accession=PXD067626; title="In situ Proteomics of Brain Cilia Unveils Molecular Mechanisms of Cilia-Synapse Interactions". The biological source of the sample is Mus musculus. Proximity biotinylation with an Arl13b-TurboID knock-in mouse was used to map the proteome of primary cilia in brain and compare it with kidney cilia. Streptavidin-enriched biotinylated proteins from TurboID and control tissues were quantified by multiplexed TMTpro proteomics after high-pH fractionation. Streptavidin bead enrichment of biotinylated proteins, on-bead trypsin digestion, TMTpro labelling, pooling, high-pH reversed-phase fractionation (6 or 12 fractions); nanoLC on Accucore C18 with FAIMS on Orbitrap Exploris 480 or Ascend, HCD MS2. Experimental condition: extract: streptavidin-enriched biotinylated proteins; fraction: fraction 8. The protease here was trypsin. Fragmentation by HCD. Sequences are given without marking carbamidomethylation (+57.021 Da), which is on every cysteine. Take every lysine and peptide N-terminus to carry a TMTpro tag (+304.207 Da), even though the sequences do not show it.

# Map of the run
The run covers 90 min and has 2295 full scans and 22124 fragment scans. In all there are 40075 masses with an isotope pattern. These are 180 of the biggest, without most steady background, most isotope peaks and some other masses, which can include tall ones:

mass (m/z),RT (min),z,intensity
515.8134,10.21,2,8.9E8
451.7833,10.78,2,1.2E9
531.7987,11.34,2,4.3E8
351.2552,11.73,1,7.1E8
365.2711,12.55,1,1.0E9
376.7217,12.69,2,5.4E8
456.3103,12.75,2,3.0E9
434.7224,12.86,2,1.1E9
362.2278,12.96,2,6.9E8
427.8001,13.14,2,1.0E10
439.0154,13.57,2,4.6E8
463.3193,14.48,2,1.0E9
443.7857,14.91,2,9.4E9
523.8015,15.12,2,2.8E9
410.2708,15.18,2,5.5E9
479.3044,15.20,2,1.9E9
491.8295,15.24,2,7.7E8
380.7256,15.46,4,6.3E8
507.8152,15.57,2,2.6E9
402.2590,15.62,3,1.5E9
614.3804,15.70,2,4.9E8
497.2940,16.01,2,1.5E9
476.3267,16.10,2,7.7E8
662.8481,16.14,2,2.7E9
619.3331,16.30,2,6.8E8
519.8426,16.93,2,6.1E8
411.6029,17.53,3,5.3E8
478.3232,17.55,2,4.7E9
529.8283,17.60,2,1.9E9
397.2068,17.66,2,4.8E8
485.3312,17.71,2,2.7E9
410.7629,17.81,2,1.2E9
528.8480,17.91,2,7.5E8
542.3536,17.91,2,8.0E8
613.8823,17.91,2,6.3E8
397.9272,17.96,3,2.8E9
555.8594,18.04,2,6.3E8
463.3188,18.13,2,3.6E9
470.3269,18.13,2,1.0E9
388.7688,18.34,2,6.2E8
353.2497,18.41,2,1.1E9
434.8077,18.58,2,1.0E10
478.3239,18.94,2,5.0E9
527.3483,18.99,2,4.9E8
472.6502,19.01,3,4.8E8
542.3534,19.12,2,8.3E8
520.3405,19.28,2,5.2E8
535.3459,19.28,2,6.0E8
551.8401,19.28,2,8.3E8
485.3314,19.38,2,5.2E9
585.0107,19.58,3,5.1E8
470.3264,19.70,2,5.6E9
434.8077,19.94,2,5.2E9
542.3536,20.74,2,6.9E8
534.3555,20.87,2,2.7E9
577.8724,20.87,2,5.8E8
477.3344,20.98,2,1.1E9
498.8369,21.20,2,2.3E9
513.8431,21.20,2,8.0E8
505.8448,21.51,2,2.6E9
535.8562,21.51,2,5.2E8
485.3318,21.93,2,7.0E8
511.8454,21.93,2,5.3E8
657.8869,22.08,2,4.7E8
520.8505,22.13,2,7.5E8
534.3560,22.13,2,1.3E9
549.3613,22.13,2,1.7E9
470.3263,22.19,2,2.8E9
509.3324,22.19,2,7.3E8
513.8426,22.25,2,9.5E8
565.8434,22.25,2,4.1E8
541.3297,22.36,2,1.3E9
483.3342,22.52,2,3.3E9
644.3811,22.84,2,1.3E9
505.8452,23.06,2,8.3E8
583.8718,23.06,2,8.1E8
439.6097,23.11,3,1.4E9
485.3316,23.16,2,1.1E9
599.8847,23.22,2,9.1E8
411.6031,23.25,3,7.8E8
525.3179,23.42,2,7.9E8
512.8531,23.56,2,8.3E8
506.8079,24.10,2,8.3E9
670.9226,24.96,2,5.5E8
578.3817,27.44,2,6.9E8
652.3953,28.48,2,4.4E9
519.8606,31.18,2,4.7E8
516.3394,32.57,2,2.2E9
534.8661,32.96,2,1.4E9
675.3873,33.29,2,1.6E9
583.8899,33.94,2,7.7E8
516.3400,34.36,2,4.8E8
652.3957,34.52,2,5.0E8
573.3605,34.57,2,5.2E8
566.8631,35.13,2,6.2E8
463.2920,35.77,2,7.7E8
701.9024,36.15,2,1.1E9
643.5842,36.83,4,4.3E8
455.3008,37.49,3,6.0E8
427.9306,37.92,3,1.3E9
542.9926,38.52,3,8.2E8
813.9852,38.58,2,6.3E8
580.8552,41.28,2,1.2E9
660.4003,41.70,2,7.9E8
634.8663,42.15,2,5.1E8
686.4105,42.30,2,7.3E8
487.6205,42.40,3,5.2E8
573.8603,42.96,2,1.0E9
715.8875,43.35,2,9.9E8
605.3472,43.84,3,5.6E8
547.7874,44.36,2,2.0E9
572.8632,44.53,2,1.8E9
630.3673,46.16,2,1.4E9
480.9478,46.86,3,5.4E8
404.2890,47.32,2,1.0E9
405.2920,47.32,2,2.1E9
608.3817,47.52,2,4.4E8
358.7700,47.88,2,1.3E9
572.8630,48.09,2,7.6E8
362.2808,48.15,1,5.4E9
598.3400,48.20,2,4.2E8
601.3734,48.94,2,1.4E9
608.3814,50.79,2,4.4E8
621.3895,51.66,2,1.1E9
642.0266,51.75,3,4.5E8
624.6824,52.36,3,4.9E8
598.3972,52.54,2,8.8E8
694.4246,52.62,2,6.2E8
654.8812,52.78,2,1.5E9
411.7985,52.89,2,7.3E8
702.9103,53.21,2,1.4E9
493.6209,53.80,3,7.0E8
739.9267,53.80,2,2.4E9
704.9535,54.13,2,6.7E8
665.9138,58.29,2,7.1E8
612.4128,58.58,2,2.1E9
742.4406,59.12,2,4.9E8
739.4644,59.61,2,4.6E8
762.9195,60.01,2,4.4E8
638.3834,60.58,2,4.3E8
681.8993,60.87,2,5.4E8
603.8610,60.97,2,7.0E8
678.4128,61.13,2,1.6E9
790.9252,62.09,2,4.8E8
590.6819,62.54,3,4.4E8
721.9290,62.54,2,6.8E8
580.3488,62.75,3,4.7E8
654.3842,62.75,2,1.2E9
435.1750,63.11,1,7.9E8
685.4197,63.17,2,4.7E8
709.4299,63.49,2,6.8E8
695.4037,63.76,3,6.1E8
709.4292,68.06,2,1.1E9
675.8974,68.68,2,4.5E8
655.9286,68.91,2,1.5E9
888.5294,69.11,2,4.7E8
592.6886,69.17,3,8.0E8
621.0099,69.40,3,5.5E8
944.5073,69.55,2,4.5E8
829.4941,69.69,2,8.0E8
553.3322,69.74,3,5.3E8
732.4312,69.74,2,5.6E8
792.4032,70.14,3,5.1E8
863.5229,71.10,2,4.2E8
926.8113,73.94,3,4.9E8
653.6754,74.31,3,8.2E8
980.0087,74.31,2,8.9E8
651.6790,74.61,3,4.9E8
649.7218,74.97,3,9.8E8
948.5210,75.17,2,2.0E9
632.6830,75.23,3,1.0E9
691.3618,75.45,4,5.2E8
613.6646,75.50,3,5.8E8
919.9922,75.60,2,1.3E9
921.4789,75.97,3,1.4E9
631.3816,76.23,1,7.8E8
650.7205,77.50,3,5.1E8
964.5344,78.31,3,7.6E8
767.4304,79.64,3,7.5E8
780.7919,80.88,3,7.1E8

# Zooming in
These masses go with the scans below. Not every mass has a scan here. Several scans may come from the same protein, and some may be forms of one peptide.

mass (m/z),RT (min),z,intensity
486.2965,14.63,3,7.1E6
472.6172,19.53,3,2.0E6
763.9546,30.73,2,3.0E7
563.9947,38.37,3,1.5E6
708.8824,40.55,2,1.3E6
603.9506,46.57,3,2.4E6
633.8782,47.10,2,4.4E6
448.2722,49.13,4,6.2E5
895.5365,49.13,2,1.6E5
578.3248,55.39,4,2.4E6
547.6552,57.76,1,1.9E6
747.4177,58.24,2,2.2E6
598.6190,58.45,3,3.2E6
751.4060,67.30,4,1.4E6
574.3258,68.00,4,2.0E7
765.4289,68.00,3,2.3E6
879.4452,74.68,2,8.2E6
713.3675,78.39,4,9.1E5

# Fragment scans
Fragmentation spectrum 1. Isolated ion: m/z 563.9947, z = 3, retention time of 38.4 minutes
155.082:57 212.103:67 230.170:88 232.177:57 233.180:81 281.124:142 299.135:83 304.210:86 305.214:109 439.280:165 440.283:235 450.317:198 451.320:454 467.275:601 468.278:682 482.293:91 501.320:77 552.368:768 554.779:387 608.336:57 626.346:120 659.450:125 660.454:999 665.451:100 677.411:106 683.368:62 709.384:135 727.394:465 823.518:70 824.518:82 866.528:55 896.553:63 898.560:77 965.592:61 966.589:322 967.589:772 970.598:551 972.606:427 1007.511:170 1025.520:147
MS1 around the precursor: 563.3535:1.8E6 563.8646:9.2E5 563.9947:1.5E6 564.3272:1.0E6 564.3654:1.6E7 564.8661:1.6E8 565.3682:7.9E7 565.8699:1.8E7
Identified fragments: y2 = 552.37; b1 = 468.28; b4 = 727.39; y1 = 451.32; a1 = 440.28; b8-H2O = 1007.51; b8 = 1025.52; b4-H2O = 709.38; b3 = 626.35; whole tag = 305.21; y3 = 665.45; y7^2+ = 482.29; internal PGGS = 299.14; internal PGG = 212.10; b3-H2O = 608.34; y6 = 866.53
Assignment: YGTTPGGSITK, 0.99

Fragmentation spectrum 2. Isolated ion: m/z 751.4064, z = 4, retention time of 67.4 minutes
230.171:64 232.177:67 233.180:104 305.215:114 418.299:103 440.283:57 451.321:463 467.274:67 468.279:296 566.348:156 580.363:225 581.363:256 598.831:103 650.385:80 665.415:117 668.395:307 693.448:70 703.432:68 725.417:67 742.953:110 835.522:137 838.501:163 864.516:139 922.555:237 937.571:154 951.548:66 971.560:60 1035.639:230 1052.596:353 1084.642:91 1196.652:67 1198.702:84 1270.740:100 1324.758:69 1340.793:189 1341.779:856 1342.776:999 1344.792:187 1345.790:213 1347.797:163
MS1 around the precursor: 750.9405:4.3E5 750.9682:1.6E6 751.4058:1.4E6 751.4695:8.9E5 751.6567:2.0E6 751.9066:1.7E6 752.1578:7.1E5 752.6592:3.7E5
Identified fragments: y1 = 451.32; b3 = 668.40; b1 = 468.28; b2 = 581.36; y2 = 580.36; b5 = 864.52; whole tag = 305.22; y8^2+ = 598.83; b3-H2O = 650.39; y3 = 693.45; y8 = 1196.65; b6 = 951.55; a1 = 440.28
Assignment: YLSPVSAEGAQGGTIAPM(ox)TGTIEK, 0.90
Further peaks fit a co-eluting peptide: YLSGLVDK (2+, m/z 751.96): y2 = 566.35; y3 = 665.42; b4 = 725.42; y5 = 835.52; b5 = 838.50; y6 = 922.56; b6 = 937.57; y7 = 1035.64; b7 = 1052.60

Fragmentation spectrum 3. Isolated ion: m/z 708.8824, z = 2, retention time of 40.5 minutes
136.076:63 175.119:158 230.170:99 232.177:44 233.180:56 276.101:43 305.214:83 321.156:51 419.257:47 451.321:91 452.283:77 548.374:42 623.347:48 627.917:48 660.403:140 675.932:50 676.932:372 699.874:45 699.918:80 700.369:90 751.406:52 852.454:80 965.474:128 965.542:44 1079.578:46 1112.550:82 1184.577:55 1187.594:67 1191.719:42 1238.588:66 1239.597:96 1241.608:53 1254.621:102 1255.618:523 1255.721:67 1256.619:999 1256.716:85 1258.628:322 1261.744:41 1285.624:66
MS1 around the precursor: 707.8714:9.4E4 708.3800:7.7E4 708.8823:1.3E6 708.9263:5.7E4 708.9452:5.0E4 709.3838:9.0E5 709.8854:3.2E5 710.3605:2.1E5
Identified fragments: y1 = 175.12; y8 = 965.47; precursor-NH3^2+ = 700.37; whole tag = 305.21; b5 = 852.45; b1 = 452.28; Y immonium = 136.08; b4 = 751.41; y2-NH3 = 321.16; b3 = 623.35; b7 = 1079.58; precursor-H2O^2+ = 699.87; b6 = 965.54
Assignment: FGNQTLNYR, 0.99

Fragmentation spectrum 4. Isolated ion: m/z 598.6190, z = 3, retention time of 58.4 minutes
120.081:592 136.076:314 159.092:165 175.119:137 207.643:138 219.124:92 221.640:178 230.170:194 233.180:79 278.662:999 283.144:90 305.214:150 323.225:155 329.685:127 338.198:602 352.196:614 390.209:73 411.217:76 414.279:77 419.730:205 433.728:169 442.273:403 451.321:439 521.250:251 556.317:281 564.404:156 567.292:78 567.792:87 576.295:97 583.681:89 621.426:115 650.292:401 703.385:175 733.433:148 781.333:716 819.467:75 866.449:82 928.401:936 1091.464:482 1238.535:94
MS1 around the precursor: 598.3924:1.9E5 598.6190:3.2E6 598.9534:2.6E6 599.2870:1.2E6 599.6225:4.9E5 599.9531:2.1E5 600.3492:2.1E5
Identified fragments: b2^2+ = 278.66; y7 = 928.40; y6 = 781.33; b3^2+ = 352.20; F immonium = 120.08; y8 = 1091.46; b1 = 442.27; y5 = 650.29; Y immonium = 136.08; b2 = 556.32; y4 = 521.25; b1^2+ = 221.64; b3 = 703.39; b4^2+ = 433.73; whole tag = 305.21; y1 = 175.12; y9 = 1238.54; b4 = 866.45; a1 = 414.28; y3 = 390.21
Assignment: HNFYFMEMNTR, 0.99

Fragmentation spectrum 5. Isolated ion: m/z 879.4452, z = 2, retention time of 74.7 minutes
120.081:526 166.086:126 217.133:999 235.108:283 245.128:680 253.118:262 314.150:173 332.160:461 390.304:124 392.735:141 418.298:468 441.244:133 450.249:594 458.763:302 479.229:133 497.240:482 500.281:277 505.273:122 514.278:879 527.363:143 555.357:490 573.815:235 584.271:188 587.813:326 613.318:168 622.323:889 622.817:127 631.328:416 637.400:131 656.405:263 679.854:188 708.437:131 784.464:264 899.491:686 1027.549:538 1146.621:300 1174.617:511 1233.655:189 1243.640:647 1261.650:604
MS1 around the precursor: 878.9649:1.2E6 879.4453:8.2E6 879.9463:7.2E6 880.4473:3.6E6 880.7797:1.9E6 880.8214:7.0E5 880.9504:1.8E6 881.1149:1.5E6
Identified fragments: internal PF-CO = 217.13; b8-H2O^2+ = 622.32; b6^2+ = 514.28; b5 = 899.49; internal PF = 245.13; b8-H2O = 1243.64; b8 = 1261.65; b6 = 1027.55; F immonium = 120.08; b7 = 1174.62; b2 = 555.36; y4 = 497.24; b1 = 418.30; internal FSP = 332.16; b8^2+ = 631.33; b7^2+ = 587.81; a7 = 1146.62; y2-H2O = 235.11; b4 = 784.46; b3 = 656.41; y2 = 253.12; a8 = 1233.66; y5 = 584.27; b9^2+ = 679.85; internal FSP-H2O = 314.15; a2 = 527.36; y4-H2O = 479.23; b8-NH3^2+ = 622.82; y1 = 166.09; a1 = 390.30; b6-H2O^2+ = 505.27
Assignment: LHTQDQFSPFSF, 0.99

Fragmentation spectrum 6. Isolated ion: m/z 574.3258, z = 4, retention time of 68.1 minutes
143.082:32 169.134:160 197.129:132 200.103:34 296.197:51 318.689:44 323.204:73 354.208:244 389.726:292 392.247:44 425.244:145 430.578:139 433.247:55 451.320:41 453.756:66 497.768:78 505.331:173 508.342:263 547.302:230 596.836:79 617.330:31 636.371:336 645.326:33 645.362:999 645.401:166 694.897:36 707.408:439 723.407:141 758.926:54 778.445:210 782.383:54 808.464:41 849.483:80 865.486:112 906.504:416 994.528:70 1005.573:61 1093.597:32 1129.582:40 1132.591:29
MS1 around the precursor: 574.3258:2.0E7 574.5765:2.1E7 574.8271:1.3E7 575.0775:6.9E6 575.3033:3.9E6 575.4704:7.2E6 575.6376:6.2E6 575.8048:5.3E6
Identified fragments: y9^2+ = 645.36; b4 = 707.41; b7 = 906.50; b3 = 636.37; y2 = 508.34; y7^2+ = 547.30; b5 = 778.45; b2 = 505.33; y3 = 645.40; internal VP-CO = 169.13; y11^2+ = 723.41; y9^3+ = 430.58; internal VP = 197.13; y5 = 865.49; b6 = 849.48; y8^2+ = 596.84; y6^2+ = 497.77; y3^2+ = 323.20; y6 = 994.53; b8 = 1005.57; y5^2+ = 433.25; y12^2+ = 758.93; internal VPV = 296.20; b1 = 392.25; y4 = 808.46; y1 = 451.32; y10^2+ = 694.90; internal AAG = 200.10; internal PVVEGY = 645.33; internal AA = 143.08; y7 = 1093.60
Assignment: SIMAAAGVPVVEGYHGK, 0.99

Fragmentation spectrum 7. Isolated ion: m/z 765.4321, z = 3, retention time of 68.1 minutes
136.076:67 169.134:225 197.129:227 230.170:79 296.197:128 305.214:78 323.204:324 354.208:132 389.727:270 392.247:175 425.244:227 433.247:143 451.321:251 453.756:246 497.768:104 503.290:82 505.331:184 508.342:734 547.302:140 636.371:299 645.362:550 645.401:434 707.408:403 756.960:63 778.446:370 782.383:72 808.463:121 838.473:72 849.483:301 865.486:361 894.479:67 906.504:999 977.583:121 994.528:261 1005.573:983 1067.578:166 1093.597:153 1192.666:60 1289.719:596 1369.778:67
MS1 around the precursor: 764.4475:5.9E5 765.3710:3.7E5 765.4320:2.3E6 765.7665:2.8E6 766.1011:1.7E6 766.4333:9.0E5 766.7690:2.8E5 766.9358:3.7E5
Same neutral mass as scan 6, in a different charge state and at about the same time. Shared peaks include scan 6's y4, y5, y5^2+, y6, y6^2+, y7, y7^2+ and y9^2+.
Identified fragments: b7 = 906.50; b8 = 1005.57; y2 = 508.34; y9 = 1289.72; y9^2+ = 645.36; y3 = 645.40; b4 = 707.41; b5 = 778.45; y5 = 865.49; y3^2+ = 323.20; b6 = 849.48; b3 = 636.37; y6 = 994.53; y1 = 451.32; internal VP = 197.13; internal VP-CO = 169.13; b2 = 505.33; b1 = 392.25; y7 = 1093.60; y5^2+ = 433.25; y7^2+ = 547.30; internal VPV = 296.20; y4 = 808.46; a8 = 977.58; y6^2+ = 497.77; whole tag = 305.21; Y immonium = 136.08; y8 = 1192.67
Assignment: SIMAAAGVPVVEGYHGK, 0.99

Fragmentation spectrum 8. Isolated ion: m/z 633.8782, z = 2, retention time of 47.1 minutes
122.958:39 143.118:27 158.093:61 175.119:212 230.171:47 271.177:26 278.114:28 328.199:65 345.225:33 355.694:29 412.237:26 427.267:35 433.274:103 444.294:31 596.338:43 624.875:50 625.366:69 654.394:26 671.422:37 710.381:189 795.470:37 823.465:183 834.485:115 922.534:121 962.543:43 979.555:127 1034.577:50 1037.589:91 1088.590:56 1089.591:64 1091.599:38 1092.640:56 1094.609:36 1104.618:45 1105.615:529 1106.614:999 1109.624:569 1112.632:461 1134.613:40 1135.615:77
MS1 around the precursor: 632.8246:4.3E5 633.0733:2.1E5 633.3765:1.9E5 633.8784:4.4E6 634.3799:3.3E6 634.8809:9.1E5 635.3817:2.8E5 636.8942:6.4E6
Identified fragments: y1 = 175.12; b3 = 710.38; b4 = 823.47; b6 = 979.56; b5 = 922.53; y7 = 834.49; b1 = 433.27; precursor-NH3^2+ = 625.37; y3-NH3 = 328.20; y1-NH3 = 158.09; b7 = 1092.64; precursor-H2O^2+ = 624.88; b2 = 596.34; y6 = 671.42; a4 = 795.47; y4-NH3 = 427.27; y3 = 345.23; y4 = 444.29; y6-NH3 = 654.39; y2-NH3 = 271.18
Assignment: QYNIVGLR, 0.99

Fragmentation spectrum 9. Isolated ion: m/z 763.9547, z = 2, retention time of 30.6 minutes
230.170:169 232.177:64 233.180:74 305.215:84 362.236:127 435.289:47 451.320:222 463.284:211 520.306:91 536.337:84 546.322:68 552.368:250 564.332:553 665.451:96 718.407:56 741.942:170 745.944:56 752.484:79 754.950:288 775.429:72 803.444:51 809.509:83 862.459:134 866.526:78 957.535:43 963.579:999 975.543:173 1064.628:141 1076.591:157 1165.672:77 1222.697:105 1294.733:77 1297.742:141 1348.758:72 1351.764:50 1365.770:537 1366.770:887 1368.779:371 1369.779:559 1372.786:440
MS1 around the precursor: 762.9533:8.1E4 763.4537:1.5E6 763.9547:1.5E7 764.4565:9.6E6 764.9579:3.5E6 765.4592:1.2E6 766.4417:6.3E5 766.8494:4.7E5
Against scan 1, the neutral mass is about 163.07 Da lighter. Shared peaks include scan 1's y1, y2, y3 and y6. Shifted by that mass: that scan's b3 to 463.28 (b2 here), b4 to 564.33 (b3 here), b8 to 862.46 (b7 here).
Identified fragments: y7 = 963.58; b3 = 564.33; precursor-H2O^2+ = 754.95; y2 = 552.37; y1 = 451.32; b2 = 463.28; b8 = 975.54; b9 = 1076.59; y8 = 1064.63; b7 = 862.46; b1 = 362.24; y3 = 665.45; whole tag = 305.22; a3 = 536.34; y5 = 809.51; y4 = 752.48; y6 = 866.53; y9 = 1165.67; b6 = 775.43; b3-H2O = 546.32; b5 = 718.41; a2 = 435.29; b8-H2O = 957.54
Assignment: GTTPGGSITK, 0.99

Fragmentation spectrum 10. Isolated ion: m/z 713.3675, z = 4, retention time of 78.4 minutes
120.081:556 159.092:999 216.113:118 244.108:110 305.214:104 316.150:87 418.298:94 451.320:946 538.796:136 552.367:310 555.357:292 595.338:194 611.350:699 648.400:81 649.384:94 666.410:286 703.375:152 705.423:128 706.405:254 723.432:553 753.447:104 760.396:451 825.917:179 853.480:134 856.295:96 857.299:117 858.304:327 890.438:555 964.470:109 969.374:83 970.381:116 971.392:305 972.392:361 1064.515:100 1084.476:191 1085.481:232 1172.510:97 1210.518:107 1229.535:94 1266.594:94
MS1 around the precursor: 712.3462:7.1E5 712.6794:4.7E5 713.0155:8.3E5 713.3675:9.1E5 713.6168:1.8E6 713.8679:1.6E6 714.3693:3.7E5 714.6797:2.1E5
Identified fragments: y1 = 451.32; y2 = 611.35; F immonium = 120.08; b13^2+ = 890.44; b11^2+ = 760.40; b2 = 555.36; b8^2+ = 595.34; b12^2+ = 825.92; b10^2+ = 703.38; b7^2+ = 538.80; y4 = 853.48; whole tag = 305.21; b1 = 418.30
Assignment: IHPGYGFLSENMEFAELCK, 0.99

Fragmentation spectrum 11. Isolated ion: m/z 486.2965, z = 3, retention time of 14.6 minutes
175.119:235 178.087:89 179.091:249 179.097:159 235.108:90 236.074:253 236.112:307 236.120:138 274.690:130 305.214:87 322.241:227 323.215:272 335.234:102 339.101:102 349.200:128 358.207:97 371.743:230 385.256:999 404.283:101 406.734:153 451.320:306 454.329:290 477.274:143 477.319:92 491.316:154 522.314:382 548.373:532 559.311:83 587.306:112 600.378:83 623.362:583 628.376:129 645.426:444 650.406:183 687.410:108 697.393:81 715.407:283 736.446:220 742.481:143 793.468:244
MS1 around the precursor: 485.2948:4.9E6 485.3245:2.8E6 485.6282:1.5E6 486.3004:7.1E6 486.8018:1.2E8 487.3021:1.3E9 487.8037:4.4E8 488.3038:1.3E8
Identified fragments: y2 = 548.37; y3 = 645.43; y1 = 451.32; b4 = 715.41; y3^2+ = 323.22; y4^2+ = 371.74; b2 = 491.32; b5^2+ = 406.73; y4 = 742.48; y2^2+ = 274.69; b3 = 628.38; b4-H2O^2+ = 349.20; a4 = 687.41; b1 = 404.28; b4^2+ = 358.21; whole tag = 305.21; a3 = 600.38; b4-H2O = 697.39
Assignment: VSHSPPPK, 0.99

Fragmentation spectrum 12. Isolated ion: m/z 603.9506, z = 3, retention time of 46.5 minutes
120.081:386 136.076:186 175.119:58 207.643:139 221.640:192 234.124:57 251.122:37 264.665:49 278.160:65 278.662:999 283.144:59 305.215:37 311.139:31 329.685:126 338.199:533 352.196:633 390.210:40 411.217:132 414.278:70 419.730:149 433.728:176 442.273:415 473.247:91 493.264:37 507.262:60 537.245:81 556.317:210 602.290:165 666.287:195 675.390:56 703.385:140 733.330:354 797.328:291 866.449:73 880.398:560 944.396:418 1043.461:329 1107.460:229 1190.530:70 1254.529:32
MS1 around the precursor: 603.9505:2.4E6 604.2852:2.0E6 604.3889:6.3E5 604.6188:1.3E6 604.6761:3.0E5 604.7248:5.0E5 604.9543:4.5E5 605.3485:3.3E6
Relative to scan 4, this peptide measures about 15.99 Da heavier. The peaks in common include scan 4's b2, b2^2+, b3, b3^2+, b4, b4^2+, y1 and y3. Moved by the same mass: scan 4's y4 to 537.25, y5 to 666.29, y6 to 797.33, y7 to 944.40, y8 to 1107.46.
Identified fragments: b2^2+ = 278.66; b3^2+ = 352.20; y7-CH4SO = 880.40; y7 = 944.40; b1 = 442.27; F immonium = 120.08; y6-CH4SO = 733.33; y8-CH4SO = 1043.46; y6 = 797.33; y8 = 1107.46; b2 = 556.32; y5 = 666.29; b1^2+ = 221.64; Y immonium = 136.08; b4^2+ = 433.73; y5-CH4SO = 602.29; b3 = 703.39; y4-CH4SO = 473.25; y4 = 537.25; b4 = 866.45; a1 = 414.28; y9-CH4SO = 1190.53; b5^2+ = 507.26; internal FY-CO = 283.14; y1 = 175.12; a3 = 675.39; y3 = 390.21; whole tag = 305.22; y9 = 1254.53; internal FY = 311.14
Assignment: HNFYFMEM(ox)NTR, 0.99

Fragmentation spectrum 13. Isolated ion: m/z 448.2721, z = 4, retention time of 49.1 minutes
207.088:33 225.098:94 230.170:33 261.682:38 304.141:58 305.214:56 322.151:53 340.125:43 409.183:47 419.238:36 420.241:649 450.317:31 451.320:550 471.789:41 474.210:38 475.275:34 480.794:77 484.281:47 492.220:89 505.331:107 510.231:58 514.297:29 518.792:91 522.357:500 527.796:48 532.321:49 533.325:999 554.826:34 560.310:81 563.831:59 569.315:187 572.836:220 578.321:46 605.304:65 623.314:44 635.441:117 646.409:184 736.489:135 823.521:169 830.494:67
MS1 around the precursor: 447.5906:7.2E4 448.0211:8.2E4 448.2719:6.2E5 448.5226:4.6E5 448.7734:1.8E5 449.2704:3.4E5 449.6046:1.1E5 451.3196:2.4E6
Identified fragments: b2 = 533.33; b1 = 420.24; y1 = 451.32; y2 = 522.36; y8^2+ = 572.84; b8-H2O^2+ = 569.32; b3 = 646.41; y5 = 823.52; y4 = 736.49; y3 = 635.44; a2 = 505.33; internal SH = 225.10; b7-H2O^2+ = 518.79; y6^2+ = 480.79; b5 = 830.49; y8-H2O^2+ = 563.83; internal PSHST = 510.23; internal PSH-H2O = 304.14; whole tag = 305.21; internal PSH = 322.15; b7^2+ = 527.80; internal PSHS = 409.18; b6^2+ = 484.28; b8^2+ = 578.32; internal PSHSTI = 623.31; y6-H2O^2+ = 471.79; y2^2+ = 261.68; b6-H2O^2+ = 475.28; internal SH-H2O = 207.09
Assignment: DLLPSHSTIAK, 0.99

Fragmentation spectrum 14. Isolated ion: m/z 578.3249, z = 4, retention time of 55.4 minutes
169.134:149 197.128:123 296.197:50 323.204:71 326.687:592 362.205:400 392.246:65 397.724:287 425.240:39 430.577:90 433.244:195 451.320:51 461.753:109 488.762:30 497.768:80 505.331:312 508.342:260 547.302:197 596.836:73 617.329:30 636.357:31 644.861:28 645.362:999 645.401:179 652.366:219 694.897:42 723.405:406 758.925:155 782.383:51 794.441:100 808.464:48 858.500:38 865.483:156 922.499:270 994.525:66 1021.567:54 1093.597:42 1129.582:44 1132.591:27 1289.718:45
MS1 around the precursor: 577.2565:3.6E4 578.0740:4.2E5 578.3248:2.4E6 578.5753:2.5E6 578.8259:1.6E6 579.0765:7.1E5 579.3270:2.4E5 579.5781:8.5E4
Relative to scan 7, the neutral mass is about 16.00 Da heavier. Recurring here: that scan's y4, y5^2+, y6, y6^2+, y7, y7^2+, y9 and y9^2+. Moved by the same mass: that scan's b3 to 652.37, b4 to 723.41, b5 to 794.44, b6 to 865.48, b7 to 922.50.
Identified fragments: y9^2+ = 645.36; b4 = 723.41; b2 = 505.33; b7 = 922.50; y2 = 508.34; b3 = 652.37; y7^2+ = 547.30; y5^2+ = 433.24; y3 = 645.40; b6 = 865.48; y12^2+ = 758.93; internal VP-CO = 169.13; internal VP = 197.13; b5 = 794.44; y9^3+ = 430.58; y6^2+ = 497.77; y8^2+ = 596.84; y3^2+ = 323.20; y6 = 994.53; b1 = 392.25; b8 = 1021.57; y1 = 451.32; internal VPV = 296.20; y4 = 808.46; y9 = 1289.72; y10^2+ = 694.90; y7 = 1093.60; internal PVVE = 425.24; b7-CH4SO = 858.50; y9-H2O^2+ = 636.36; y6-H2O^2+ = 488.76
Assignment: SIM(ox)AAAGVPVVEGYHGK, 0.99

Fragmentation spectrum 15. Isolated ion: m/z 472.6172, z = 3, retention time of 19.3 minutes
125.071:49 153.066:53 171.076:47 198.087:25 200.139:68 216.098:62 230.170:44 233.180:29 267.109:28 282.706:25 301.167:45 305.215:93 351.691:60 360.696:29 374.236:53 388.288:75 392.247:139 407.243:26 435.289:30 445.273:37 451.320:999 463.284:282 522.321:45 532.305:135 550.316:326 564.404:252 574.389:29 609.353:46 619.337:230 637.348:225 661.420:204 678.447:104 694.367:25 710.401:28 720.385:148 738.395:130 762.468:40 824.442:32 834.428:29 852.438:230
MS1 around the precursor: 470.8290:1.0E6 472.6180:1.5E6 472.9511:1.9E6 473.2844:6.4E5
Identified fragments: y1 = 451.32; b3 = 550.32; b2 = 463.28; y2 = 564.40; b4-H2O = 619.34; b6 = 852.44; b4 = 637.35; y3-NH3 = 661.42; b5-H2O = 720.39; b1 = 392.25; b3-H2O = 532.31; b5 = 738.40; y3 = 678.45; whole tag = 305.22; internal TN = 216.10; a4 = 609.35; a3 = 522.32; y4-NH3 = 762.47; b2-H2O = 445.27; a6 = 824.44; a2 = 435.29; b6-H2O = 834.43; a5 = 710.40; y2^2+ = 282.71; internal TN-H2O = 198.09
Assignment: SASSTNLK, 0.99

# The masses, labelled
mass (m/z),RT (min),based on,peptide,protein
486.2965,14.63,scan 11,VSHSPPPK,Srrm1
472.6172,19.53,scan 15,SASSTNLK,Cs
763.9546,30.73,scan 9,GTTPGGSITK,Mccc1
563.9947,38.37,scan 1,YGTTPGGSITK,Mccc1
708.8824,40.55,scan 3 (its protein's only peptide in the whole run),FGNQTLNYR,Chn2 (rests on one peptide)
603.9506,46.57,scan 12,HNFYFMEM(ox)NTR,Mccc1
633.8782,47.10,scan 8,QYNIVGLR,Mccc1
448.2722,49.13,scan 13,DLLPSHSTIAK,Mccc1
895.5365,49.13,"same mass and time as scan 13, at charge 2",DLLPSHSTIAK,Mccc1
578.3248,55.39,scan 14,SIM(ox)AAAGVPVVEGYHGK,Mccc1
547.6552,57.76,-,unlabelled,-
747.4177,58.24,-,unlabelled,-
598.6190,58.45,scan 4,HNFYFMEMNTR,Mccc1
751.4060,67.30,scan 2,YLSPVSAEGAQGGTIAPM(ox)TGTIEK,Mccc1
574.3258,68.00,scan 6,SIMAAAGVPVVEGYHGK,Mccc1
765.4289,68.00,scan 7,SIMAAAGVPVVEGYHGK,Mccc1
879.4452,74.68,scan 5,LHTQDQFSPFSF,Mccc1
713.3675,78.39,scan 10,IHPGYGFLSENMEFAELCK,Mccc1

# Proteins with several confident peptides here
- Scans 1, 2, 4, 5, 6, 7, 8, 9, 10, 12, 13 and 14: 9 peptides of Methylcrotonoyl-CoA carboxylase subunit alpha, mitochondrial (Mccc1, Q99MR8). These scans cover residues 37-47, 121-139, 164-180, 325-335, 453-460, 491-501, 524-535 and 632-655 of its 717 residues.